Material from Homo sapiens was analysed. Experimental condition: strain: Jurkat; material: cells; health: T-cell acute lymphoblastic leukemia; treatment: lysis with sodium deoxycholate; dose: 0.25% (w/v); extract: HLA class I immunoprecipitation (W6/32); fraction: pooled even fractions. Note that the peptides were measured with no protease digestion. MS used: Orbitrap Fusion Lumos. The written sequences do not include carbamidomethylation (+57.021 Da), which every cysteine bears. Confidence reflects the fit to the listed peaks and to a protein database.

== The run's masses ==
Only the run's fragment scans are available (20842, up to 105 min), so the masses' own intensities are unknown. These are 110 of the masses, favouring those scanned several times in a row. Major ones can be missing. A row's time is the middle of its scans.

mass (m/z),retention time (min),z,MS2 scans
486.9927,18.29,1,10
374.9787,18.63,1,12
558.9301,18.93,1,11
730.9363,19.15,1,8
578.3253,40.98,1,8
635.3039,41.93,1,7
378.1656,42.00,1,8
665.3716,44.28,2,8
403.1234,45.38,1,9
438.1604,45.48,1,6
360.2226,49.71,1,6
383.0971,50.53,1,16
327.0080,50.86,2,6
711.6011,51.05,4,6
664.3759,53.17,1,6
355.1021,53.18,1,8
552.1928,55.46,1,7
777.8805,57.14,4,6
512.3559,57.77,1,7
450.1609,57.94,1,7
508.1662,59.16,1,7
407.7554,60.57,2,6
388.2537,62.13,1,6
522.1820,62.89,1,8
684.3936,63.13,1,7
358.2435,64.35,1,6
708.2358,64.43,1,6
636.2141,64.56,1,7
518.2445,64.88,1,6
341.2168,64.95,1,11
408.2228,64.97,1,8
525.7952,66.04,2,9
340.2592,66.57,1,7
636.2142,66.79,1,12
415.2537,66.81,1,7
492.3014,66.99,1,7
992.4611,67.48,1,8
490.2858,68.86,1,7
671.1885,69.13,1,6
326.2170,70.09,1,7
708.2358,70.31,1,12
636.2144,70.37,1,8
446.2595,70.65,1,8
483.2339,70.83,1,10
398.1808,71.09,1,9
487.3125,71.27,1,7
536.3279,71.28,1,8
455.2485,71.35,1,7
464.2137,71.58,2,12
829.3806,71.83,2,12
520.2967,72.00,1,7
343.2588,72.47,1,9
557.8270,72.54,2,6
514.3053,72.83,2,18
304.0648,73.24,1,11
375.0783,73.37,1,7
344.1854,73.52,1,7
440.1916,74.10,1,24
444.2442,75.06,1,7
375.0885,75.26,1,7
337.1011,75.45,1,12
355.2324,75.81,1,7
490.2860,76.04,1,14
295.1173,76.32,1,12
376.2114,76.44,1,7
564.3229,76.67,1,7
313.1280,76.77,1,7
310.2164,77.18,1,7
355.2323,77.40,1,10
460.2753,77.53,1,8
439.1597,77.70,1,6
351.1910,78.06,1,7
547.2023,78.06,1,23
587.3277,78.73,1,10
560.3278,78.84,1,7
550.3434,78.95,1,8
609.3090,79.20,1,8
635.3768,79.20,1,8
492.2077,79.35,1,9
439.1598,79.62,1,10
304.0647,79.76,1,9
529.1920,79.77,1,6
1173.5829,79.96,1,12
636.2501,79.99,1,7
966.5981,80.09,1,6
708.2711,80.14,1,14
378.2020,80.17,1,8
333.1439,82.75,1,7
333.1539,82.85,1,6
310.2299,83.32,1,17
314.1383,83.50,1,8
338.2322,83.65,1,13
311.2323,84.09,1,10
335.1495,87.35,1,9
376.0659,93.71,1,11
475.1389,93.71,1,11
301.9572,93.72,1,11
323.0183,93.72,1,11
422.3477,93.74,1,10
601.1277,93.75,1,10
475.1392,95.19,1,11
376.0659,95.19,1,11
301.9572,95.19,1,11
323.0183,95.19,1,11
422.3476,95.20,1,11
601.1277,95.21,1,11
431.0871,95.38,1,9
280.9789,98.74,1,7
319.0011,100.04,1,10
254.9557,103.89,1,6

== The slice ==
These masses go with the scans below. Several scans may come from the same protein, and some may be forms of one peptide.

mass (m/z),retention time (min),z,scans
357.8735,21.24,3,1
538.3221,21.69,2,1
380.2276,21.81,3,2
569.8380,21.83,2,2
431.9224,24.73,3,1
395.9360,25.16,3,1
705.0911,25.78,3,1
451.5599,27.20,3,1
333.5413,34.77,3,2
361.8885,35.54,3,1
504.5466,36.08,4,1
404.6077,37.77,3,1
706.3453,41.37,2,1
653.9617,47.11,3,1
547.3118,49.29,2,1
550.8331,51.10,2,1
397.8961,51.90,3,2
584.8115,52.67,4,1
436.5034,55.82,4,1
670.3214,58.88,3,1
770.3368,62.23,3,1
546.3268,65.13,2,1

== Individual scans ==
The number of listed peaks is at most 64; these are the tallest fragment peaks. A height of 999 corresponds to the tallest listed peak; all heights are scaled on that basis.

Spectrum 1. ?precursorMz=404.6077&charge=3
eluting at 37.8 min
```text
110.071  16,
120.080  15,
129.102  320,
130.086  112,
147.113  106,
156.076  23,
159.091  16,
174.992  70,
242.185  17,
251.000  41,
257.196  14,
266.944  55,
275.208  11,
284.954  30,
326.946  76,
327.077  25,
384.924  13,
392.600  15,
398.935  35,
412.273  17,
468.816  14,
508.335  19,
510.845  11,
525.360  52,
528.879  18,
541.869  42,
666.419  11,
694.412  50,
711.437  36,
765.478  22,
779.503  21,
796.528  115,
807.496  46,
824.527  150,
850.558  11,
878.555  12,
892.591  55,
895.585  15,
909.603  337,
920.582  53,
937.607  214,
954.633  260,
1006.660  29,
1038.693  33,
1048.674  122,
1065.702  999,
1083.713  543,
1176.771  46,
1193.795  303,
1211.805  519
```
First choice: RLVRWLLKK (0.99)
Source protein: Sterol regulatory element-binding protein 2 (SREBF2, Q12772)
Matched peaks:
129.102,y1-H2O
130.086,y1-NH3
147.113,y1
159.091,imm W
257.196,y2-H2O
275.208,y2
398.935,prec-NH3(3+)
508.335,b4-NH3
525.360,b4
694.412,b5-NH3
711.437,b5
796.528,a6
807.496,b6-NH3
824.527,b6
920.582,b7-NH3
937.607,b7
1048.674,b8-NH3
1065.702,b8
1211.805,prec

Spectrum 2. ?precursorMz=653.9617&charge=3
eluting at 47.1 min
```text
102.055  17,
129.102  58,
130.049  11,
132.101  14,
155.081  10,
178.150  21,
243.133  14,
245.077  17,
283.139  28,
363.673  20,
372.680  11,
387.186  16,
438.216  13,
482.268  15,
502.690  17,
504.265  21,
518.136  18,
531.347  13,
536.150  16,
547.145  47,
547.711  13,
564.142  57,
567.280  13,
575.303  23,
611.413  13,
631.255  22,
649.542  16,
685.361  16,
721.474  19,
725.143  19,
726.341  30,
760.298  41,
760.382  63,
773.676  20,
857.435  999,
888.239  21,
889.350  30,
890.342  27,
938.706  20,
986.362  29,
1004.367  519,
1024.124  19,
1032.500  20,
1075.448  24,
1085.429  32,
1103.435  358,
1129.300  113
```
First choice: KEEDEEEDVPGQAKDEL (0.99)
Source protein: Calreticulin (CALR, P27797)
Matched peaks:
102.055,imm E
132.101,y1
155.081,internal PG
243.133,y2-H2O
245.077,internal ED
283.139,internal PGQ
387.186,b3
482.268,internal PGQAK
502.690,b8(2+)
504.265,y4
575.303,y5
631.255,b5
760.298,b6
760.382,y7
857.435,y8
986.362,b8-H2O
1004.367,b8
1085.429,b9-H2O
1103.435,b9

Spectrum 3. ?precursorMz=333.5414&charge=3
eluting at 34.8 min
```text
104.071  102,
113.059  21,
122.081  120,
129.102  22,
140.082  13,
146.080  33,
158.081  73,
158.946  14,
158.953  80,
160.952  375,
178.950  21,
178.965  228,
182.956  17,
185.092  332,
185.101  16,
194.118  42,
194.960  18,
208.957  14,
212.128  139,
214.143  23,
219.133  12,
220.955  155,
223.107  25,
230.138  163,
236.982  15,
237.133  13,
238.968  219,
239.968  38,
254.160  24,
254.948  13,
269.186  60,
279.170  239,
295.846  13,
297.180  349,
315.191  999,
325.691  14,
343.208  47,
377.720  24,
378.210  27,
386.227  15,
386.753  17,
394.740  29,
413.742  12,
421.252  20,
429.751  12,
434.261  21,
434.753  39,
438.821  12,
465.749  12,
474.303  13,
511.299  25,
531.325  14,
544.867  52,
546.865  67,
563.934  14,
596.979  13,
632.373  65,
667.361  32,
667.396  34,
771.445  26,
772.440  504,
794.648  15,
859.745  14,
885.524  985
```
First choice: IPRTGVRSL (0.99)
Source protein: Protein ABHD18 (ABHD18, Q0P651)
Matched peaks:
219.133,y2
295.846,y8(3+)
386.227,y7-NH3(2+)
394.740,y7(2+)
434.261,b8(2+)
434.753,y8-NH3(2+)
474.303,y4
531.325,y5
632.373,y6
771.445,y7-NH3
885.524,y8

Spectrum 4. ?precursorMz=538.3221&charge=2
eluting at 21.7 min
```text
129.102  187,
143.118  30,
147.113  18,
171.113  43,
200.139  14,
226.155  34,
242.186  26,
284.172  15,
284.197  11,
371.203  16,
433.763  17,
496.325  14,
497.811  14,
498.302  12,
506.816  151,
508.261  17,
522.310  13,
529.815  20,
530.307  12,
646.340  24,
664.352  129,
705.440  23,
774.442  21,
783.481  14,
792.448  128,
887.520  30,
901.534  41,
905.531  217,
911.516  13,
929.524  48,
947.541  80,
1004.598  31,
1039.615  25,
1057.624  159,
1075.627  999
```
First choice: AVLKGVHSHK (0.99)
Source protein: Large ribosomal subunit protein uL23 (RPL23A, P62750)
Matched peaks:
129.102,y1-H2O
143.118,a2
147.113,y1
171.113,b2
226.155,b5-H2O(2+)
284.172,y2
284.197,b3
371.203,y3
508.261,y4
646.340,y6-H2O
664.352,y6
705.440,b7
774.442,y7-H2O
792.448,y7
887.520,y8-H2O
901.534,a9
905.531,y8
911.516,b9-H2O
929.524,b9
1004.598,y9

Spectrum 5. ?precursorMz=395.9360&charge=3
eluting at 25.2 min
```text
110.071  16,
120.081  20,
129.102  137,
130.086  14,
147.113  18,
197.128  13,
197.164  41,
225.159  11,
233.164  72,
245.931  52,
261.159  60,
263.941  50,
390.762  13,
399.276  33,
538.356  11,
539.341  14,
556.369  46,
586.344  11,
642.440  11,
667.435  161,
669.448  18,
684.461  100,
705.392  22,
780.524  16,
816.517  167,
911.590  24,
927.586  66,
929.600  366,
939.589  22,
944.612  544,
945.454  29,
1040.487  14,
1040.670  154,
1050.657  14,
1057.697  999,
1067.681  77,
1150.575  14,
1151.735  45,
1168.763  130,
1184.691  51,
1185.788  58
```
First choice: KLFIPKRRK (0.85); alternatively KLFIKPRRK (0.10)
The order of two neighbouring residues is in doubt.
Source protein: Estradiol 17-beta-dehydrogenase 11 (HSD17B11, Q8NBQ5)
Matched peaks, taking the likeliest candidate:
120.081,imm F
129.102,y1-H2O
130.086,y1-NH3
147.113,y1
225.159,b2-NH3
233.164,internal LF-CO
261.159,internal LF
390.762,y6-NH3(2+)
399.276,y6(2+)
538.356,internal PKRR
667.435,y5-NH3
684.461,y5
780.524,y6-NH3
927.586,y7-NH3
944.612,y7
1040.670,y8-NH3
1057.697,y8
1185.788,prec

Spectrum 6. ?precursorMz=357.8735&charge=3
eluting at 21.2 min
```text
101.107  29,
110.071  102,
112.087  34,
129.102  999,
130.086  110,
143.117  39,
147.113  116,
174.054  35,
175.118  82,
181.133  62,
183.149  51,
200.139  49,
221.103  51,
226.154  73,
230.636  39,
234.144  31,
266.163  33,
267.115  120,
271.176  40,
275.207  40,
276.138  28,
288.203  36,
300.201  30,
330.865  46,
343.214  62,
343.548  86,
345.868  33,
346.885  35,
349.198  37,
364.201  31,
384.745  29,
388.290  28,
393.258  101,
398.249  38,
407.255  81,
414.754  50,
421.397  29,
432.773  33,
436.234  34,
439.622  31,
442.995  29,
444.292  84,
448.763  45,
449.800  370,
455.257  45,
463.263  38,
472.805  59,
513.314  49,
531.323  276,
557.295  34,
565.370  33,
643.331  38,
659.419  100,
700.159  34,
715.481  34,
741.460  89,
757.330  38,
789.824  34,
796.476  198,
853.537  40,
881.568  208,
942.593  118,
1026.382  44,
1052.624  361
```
First choice: KM[Oxidation]HKSGVLR (0.99)
Source protein: Sterol regulatory element-binding protein 2 (SREBF2, Q12772)
Matched peaks:
101.107,a1
110.071,imm H
112.087,imm R-NH3
175.118,y1
266.163,y5(2+)
271.176,y2-NH3
276.138,b2
288.203,y2
349.198,b3-CH4SO
444.292,y4
513.314,y5-H2O
531.323,y5
659.419,y6
796.476,y7

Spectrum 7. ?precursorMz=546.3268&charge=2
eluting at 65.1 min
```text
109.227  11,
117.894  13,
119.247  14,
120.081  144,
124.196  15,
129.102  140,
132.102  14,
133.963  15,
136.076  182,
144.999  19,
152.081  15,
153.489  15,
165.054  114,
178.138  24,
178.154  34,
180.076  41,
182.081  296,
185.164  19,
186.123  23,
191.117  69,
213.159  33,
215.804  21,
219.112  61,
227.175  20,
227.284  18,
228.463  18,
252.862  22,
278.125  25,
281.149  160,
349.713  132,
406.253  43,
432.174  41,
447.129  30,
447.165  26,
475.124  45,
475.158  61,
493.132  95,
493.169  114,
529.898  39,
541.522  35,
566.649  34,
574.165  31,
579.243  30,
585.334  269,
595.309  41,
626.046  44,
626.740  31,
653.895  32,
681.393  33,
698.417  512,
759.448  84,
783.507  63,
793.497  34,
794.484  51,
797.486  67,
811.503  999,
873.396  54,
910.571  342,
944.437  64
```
First choice: KQSQILLVY (0.95)
Source protein: Methionyl-tRNA formyltransferase, mitochondrial (MTFMT, Q96DP5)
Matched peaks:
136.076,imm Y
182.081,y1
185.164,internal LV-CO
213.159,internal LV
227.175,internal IL
281.149,y2
349.713,b6(2+)
406.253,b7(2+)
585.334,b5
681.393,b6-NH3
698.417,b6
783.507,a7
793.497,b7-H2O
811.503,b7
910.571,b8

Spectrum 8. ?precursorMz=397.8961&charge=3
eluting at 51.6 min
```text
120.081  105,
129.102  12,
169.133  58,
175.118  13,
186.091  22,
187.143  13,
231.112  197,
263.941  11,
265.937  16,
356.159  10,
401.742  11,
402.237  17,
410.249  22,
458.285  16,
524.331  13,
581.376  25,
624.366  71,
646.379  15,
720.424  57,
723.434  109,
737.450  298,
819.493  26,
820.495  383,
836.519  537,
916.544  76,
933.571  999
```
First choice: [Gln->pyro-Glu]-QFPVGRVHRL (0.90)
Source protein: Histone H2A type 1 (H2AC11, P0C0S8) (or a close relative)
Matched peaks:
120.081,imm F
231.112,a2
356.159,b3
410.249,y7-NH3(2+)
524.331,y4
646.379,internal PVGRVH
720.424,y6-NH3
737.450,y6
819.493,y7-NH3
836.519,y7
916.544,y8-NH3
933.571,y8

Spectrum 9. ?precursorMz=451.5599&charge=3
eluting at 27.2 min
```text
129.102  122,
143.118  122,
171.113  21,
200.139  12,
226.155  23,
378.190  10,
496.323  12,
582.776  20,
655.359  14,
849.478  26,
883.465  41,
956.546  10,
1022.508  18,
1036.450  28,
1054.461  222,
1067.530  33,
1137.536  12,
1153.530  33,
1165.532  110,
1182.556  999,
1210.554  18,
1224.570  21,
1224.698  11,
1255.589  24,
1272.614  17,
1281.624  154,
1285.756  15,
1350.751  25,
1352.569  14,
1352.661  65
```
First choice: not identified

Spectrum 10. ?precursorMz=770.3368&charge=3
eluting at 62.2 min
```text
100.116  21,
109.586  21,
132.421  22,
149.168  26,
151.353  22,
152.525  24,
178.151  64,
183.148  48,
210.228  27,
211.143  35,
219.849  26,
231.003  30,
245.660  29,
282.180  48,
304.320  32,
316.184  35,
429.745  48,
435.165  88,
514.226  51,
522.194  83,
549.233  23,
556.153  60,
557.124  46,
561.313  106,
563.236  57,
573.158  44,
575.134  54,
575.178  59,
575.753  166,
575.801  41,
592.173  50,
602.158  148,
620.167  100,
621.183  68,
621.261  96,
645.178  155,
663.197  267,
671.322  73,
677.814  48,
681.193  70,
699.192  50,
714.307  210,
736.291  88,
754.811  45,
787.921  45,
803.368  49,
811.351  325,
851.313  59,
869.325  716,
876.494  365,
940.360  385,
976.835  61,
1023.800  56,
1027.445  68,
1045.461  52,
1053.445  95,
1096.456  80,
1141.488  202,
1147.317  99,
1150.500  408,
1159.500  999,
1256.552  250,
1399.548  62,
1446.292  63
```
First choice: PERDSEPFSNPLAPDGHDVDD (0.90)
Source protein: Protein Red (IK, Q13123)
Matched peaks:
183.148,internal PL-CO
211.143,internal PL
282.180,internal PLA
435.165,y8(2+)
514.226,b9-H2O(2+)
522.194,internal PDGHD
575.753,y11(2+)
621.261,internal PDGHDV
714.307,b6
811.351,b7
851.313,y8-H2O
869.325,y8
940.360,y9
1027.445,b9-H2O
1045.461,b9
1053.445,y10
1141.488,b10-H2O
1150.500,y11
1159.500,b10
1256.552,b11

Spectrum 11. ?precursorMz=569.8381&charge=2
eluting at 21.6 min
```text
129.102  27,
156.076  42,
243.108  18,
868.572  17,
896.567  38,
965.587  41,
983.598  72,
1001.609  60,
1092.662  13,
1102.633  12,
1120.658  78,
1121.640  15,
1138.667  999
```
First choice: KLREKQLSH (0.90)
Source protein: Protein BEX1 (BEX1, Q9HBH7) (or a close relative)
Matched peaks:
156.076,y1
243.108,y2
868.572,a7
896.567,b7
965.587,b8-H2O
983.598,b8
1138.667,prec

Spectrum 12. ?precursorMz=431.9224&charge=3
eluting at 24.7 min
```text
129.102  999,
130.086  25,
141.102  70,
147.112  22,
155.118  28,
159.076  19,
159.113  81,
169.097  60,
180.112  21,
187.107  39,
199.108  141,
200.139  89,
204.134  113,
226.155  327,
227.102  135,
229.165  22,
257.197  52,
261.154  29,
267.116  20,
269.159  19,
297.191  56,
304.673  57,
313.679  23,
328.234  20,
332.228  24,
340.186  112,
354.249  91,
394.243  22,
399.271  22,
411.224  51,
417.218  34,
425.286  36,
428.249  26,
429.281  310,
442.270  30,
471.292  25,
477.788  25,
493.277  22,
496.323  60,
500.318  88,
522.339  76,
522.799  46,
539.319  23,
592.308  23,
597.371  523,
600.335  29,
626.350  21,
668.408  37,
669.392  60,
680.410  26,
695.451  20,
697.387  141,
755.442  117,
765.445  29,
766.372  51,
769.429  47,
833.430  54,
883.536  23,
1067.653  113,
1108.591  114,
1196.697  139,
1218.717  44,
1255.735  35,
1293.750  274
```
First choice: PELAKSAPAPKKG (0.99)
Source protein: Histone H2B type 1-L (H2BC13, Q99880)
Matched peaks:
141.102,internal AP-CO
159.076,internal SA
169.097,internal AP
187.107,y2-NH3
199.108,a2
200.139,internal AK
204.134,y2
226.155,internal PK
227.102,b2
257.197,internal KK
261.154,b5-H2O(2+)
297.191,internal APK
304.673,b6-H2O(2+)
313.679,b6(2+)
332.228,y3
340.186,b3
354.249,internal PKK
394.243,internal PAPK
411.224,b4
425.286,internal APKK
429.281,y4
442.270,y9(2+)
477.788,y10(2+)
500.318,y5
522.339,internal PAPKK
539.319,b5
597.371,y6
626.350,b6
668.408,y7
669.392,a7
697.387,b7
755.442,y8
883.536,y9
1067.653,y11
1196.697,y12
1218.717,b12
1293.750,prec

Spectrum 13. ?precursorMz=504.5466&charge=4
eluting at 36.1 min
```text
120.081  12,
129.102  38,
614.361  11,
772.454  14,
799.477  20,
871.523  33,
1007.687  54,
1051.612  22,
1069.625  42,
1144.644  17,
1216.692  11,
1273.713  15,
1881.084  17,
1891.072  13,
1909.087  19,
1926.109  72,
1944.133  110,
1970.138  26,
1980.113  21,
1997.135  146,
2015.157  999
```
First choice: RRFVNVVPTFGKKKGPNA (0.90)
Source protein: Ubiquitin-like FUBI-ribosomal protein eS30 fusion protein (FAU, P62861)
Matched peaks:
120.081,imm F
614.361,y6
772.454,b6
799.477,y8
871.523,b7
1051.612,b9-H2O
1069.625,b9
1144.644,y11
1216.692,b10
1273.713,b11
1909.087,b17-NH3
1926.109,b17
2015.157,prec

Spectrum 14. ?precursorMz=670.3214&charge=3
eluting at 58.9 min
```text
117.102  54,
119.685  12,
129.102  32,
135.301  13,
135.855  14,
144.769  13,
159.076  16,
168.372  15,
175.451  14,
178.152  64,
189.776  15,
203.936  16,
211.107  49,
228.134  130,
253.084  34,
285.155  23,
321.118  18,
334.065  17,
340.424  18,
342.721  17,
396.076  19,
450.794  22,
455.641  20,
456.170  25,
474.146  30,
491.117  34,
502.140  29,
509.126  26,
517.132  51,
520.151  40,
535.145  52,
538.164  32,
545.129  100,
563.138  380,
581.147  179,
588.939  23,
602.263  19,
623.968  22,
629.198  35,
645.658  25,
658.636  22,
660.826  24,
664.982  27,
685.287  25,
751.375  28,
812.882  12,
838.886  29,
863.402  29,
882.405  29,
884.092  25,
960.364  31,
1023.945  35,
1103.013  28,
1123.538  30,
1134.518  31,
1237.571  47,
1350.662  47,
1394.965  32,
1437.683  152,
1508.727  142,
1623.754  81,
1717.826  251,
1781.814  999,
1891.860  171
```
First choice: VQGTDASLDEELDRVKM[Oxidation]S (0.99)
Source protein: Stomatin-like protein 2, mitochondrial (STOML2, Q9UJZ1)
Matched peaks:
159.076,internal GT
211.107,b2-NH3
228.134,b2
253.084,y2
285.155,b3
751.375,y6
882.405,y16-H2O(2+)
1237.571,y10
1350.662,y11
1437.683,y12
1508.727,y13
1623.754,y14
1717.826,y16-CH4SO
1781.814,y16
1891.860,y17-H2O

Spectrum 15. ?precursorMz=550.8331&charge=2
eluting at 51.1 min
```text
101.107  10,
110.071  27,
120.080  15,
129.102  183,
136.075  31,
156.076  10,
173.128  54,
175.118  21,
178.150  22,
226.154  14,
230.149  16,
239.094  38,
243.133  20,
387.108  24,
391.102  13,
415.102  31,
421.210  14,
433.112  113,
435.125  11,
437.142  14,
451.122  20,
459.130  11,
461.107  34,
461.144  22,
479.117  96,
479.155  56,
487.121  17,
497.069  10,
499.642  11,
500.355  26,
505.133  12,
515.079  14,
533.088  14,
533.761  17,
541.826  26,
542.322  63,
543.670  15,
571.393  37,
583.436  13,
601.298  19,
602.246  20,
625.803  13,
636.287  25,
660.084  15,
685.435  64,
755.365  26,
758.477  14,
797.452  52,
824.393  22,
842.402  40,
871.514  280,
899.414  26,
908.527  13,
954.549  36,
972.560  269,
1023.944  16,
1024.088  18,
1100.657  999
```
First choice: KTWNAVLLR (0.99)
Source protein: UDP-glucose 4-epimerase (GALE, Q14376)
Matched peaks:
101.107,a1
175.118,y1
230.149,b2
500.355,y4
541.826,prec-H2O(2+)
542.322,prec-NH3(2+)
571.393,y5
685.435,y6
871.514,y7
908.527,b8-H2O
954.549,y8-H2O
972.560,y8
1100.657,prec

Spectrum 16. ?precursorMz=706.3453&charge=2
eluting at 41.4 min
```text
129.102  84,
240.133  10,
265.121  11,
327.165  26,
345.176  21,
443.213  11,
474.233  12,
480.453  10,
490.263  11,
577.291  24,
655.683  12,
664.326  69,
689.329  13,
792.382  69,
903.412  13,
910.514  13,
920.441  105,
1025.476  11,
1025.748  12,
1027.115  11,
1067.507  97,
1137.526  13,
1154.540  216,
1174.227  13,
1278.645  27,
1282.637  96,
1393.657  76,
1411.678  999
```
First choice: [Acetyl]-SKSFQQSSLSRD (0.99)
Source protein: Matrin-3 (MATR3, P43243)
Matched peaks:
240.133,b2-H2O
327.165,b3-H2O
345.176,b3
474.233,b4-H2O
490.263,y4
577.291,y5
664.326,y6
792.382,y7
903.412,y8-NH3
920.441,y8
1067.507,y9
1137.526,y10-NH3
1154.540,y10
1278.645,b11
1282.637,y11
1411.678,prec

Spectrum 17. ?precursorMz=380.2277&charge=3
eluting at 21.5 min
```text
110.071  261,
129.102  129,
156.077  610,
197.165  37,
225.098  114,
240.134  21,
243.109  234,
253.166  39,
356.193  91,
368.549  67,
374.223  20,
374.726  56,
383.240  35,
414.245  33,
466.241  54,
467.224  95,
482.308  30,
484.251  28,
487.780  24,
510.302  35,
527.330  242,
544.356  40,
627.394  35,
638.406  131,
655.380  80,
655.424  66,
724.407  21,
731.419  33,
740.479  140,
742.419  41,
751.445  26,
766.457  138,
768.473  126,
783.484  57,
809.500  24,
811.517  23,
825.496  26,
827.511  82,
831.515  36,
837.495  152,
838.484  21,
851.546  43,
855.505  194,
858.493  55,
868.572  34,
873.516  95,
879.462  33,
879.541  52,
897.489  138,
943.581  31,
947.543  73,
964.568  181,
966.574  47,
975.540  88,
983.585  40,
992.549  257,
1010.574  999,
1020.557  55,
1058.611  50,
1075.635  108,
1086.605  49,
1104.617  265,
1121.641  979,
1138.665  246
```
First choice: KLREKQLSH (0.99)
Source protein: Protein BEX1 (BEX1, Q9HBH7) (or a close relative)
Matched peaks:
110.071,imm H
156.077,y1
225.098,y2-H2O
243.109,y2
356.193,y3
374.223,prec-H2O(3+)
383.240,b6-H2O(2+)
414.245,internal REK
466.241,y4-H2O
467.224,y4-NH3
484.251,y4
510.302,b4-NH3
527.330,b4
655.424,b5
766.457,b6-NH3
783.484,b6
879.541,b7-NH3
897.489,y7
966.574,b8-NH3
1010.574,y8
1138.665,prec

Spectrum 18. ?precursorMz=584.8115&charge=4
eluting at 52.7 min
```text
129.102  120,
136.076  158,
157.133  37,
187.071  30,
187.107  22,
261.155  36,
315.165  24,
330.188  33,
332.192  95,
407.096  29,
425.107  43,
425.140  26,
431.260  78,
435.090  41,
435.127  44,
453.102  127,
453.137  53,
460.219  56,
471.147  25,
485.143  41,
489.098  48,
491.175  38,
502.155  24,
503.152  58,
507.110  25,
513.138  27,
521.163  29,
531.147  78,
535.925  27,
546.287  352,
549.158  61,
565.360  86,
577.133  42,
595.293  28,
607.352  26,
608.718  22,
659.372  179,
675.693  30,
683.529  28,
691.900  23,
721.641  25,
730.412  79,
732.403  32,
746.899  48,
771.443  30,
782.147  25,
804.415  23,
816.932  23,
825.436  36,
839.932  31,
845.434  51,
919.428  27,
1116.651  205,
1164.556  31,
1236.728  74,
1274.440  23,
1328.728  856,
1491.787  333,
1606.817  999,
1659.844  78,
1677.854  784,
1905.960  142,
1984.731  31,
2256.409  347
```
First choice: GEKKAYVRLAPDYDALDVANK (0.99)
Source protein: Large ribosomal subunit protein uL23 (RPL23A, P62750)
Matched peaks:
129.102,y1-H2O
136.076,imm Y
187.071,b2
261.155,y2
315.165,b3
330.188,y6(2+)
332.192,y3
431.260,y4
491.175,internal PDYD
546.287,y5
607.352,b11(2+)
659.372,y6
730.412,y7
845.434,y8
1116.651,b10
1328.728,b12
1491.787,b13
1606.817,b14
1677.854,b15
1905.960,b17

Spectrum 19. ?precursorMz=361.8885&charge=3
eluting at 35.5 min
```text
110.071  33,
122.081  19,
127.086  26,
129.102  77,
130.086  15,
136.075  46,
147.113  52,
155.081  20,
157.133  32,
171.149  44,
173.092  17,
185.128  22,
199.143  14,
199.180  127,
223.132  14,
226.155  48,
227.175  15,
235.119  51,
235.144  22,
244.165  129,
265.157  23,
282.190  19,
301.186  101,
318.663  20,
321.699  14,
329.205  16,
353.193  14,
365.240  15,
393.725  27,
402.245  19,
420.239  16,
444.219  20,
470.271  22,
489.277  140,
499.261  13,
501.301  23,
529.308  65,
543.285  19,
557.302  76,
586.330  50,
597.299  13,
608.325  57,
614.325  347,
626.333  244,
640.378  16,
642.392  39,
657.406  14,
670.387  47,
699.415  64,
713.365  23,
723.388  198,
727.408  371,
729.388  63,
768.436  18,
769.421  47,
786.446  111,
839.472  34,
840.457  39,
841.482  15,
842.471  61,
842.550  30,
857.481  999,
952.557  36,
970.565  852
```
First choice: ILAERSLGPK (0.99)
Source protein: Choline kinase alpha (CHKA, P35790)
Matched peaks:
127.086,internal GP-CO
129.102,y1-H2O
130.086,y1-NH3
147.113,y1
155.081,internal GP
157.133,internal LA-CO
185.128,internal LA
199.180,a2
226.155,y2-H2O
227.175,b2
244.165,y2
301.186,y3
329.205,y6(2+)
393.725,y7(2+)
420.239,y8-H2O(2+)
444.219,internal AERS
470.271,internal LAER
501.301,y5
640.378,y6-NH3
642.392,a6
657.406,y6
670.387,b6
768.436,y7-H2O
769.421,y7-NH3
786.446,y7
839.472,y8-H2O
840.457,y8-NH3
857.481,y8
952.557,y9-H2O
970.565,y9

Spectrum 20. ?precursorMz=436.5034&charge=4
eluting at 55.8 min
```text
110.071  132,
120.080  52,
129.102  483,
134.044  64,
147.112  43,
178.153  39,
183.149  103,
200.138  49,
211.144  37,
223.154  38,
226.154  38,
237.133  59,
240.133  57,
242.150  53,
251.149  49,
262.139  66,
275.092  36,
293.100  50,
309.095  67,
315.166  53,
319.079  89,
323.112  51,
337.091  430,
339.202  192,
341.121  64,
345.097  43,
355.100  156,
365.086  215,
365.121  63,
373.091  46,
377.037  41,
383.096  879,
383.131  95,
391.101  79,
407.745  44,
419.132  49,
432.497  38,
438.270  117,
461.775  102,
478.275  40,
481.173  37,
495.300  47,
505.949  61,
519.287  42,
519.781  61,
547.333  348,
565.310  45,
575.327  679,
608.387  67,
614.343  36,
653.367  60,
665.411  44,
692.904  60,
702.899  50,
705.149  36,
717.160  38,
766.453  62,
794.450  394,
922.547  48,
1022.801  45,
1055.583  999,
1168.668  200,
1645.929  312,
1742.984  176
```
First choice: PLQVHLPLRQIGEKD (0.99)
Source protein: Calcium uniporter protein, mitochondrial (MCU, Q8NE86)
Matched peaks:
110.071,imm H
134.044,y1
183.149,a2
211.144,b2
262.139,y2
315.166,internal GEK
339.202,b3
438.270,b4
478.275,internal LQVH
495.300,internal PLRQ
519.287,y9-H2O(2+)
519.781,y9-NH3(2+)
547.333,a5
575.327,b5
608.387,internal PLRQI
653.367,y11(2+)
665.411,internal PLRQIG
702.899,y12(2+)
1055.583,y9
1168.668,y10
1645.929,y14
1742.984,prec

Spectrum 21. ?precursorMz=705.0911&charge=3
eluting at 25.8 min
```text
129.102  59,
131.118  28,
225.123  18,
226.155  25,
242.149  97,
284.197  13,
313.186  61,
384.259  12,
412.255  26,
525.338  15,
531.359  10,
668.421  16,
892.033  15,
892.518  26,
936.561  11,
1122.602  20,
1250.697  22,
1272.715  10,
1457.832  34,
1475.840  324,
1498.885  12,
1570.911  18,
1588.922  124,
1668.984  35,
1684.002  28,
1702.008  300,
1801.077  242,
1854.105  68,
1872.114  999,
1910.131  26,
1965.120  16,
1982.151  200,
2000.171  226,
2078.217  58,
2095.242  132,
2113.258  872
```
First choice: IQAVLLPKKTESHHKAKGK (0.99)
Source protein: Histone H2A type 1 (H2AC11, P0C0S8) (or a close relative)
Matched peaks:
129.102,y1-H2O
225.123,b2-NH3
226.155,internal PK
242.149,b2
284.197,internal AVL
313.186,b3
384.259,a4
412.255,b4
525.338,b5
531.359,y5
668.421,y6
892.033,y16-H2O(2+)
936.561,y17(2+)
1122.602,y10
1250.697,y11
1457.832,y13-H2O
1475.840,y13
1570.911,y14-H2O
1588.922,y14
1684.002,y15-H2O
1702.008,y15
1801.077,y16
1854.105,y17-H2O
1872.114,y17
1910.131,b17
1982.151,y18-H2O
2000.171,y18
2113.258,prec

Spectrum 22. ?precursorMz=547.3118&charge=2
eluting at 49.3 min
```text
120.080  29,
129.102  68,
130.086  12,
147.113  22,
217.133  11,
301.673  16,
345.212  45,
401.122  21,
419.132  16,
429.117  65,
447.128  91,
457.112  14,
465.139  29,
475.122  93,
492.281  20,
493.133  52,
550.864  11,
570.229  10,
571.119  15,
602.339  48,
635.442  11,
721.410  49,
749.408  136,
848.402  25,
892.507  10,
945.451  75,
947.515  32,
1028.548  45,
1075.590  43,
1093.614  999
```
First choice: RVAFQFPTK (0.90)
Source protein: Cell division cycle-associated 7-like protein (CDCA7L, Q96GN5)
Matched peaks:
120.080,imm F
129.102,y1-H2O
130.086,y1-NH3
147.113,y1
301.673,b5(2+)
345.212,y3
492.281,y4
602.339,b5
721.410,a6
749.408,b6
947.515,b8
1093.614,prec

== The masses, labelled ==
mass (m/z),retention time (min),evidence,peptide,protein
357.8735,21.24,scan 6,KM[Oxidation]HKSGVLR,SREBF2
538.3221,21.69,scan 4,AVLKGVHSHK,RPL23A
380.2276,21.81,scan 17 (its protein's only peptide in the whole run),KLREKQLSH,BEX1 (or a close relative) (rests on one peptide)
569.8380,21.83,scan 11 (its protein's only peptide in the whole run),KLREKQLSH,BEX1 (or a close relative) (rests on one peptide)
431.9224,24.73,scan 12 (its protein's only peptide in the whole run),PELAKSAPAPKKG,H2BC13 (rests on one peptide)
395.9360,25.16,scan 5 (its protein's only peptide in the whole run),KLFIPKRRK,HSD17B11 (rests on one peptide)
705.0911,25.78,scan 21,IQAVLLPKKTESHHKAKGK,H2AC11 (or a close relative)
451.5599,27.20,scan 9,not assigned,-
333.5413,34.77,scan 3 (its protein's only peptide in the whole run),IPRTGVRSL,ABHD18 (rests on one peptide)
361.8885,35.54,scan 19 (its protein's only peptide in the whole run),ILAERSLGPK,CHKA (rests on one peptide)
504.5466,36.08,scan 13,RRFVNVVPTFGKKKGPNA,FAU
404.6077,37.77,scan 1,RLVRWLLKK,SREBF2
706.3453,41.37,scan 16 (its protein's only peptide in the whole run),[Acetyl]-SKSFQQSSLSRD,MATR3 (rests on one peptide)
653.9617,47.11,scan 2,KEEDEEEDVPGQAKDEL,CALR
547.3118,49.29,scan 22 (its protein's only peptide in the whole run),RVAFQFPTK,CDCA7L (rests on one peptide)
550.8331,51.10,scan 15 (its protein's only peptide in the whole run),KTWNAVLLR,GALE (rests on one peptide)
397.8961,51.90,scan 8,[Gln->pyro-Glu]-QFPVGRVHRL,H2AC11 (or a close relative)
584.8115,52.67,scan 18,GEKKAYVRLAPDYDALDVANK,RPL23A
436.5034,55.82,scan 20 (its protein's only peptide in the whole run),PLQVHLPLRQIGEKD,MCU (rests on one peptide)
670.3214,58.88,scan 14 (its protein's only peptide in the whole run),VQGTDASLDEELDRVKM[Oxidation]S,STOML2 (rests on one peptide)
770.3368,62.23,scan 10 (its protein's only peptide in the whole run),PERDSEPFSNPLAPDGHDVDD,IK (rests on one peptide)
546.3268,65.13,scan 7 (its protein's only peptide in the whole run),KQSQILLVY,MTFMT (rests on one peptide)

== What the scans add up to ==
- Scans 1 and 6: 2 peptides of Sterol regulatory element-binding protein 2 (SREBF2, Q12772). These scans cover residues 363-371 and 632-640 of its 1141 residues.
- Scans 4 and 18: 2 peptides of Large ribosomal subunit protein uL23 (RPL23A, P62750). These scans cover residues 27-36 and 132-152 of its 156 residues.
- Scans 8 and 21: 2 peptides of Histone H2A type 1 (H2AC11, P0C0S8). These scans cover residues 25-34 and 112-130 of its 130 residues. Each could also come from a close relative.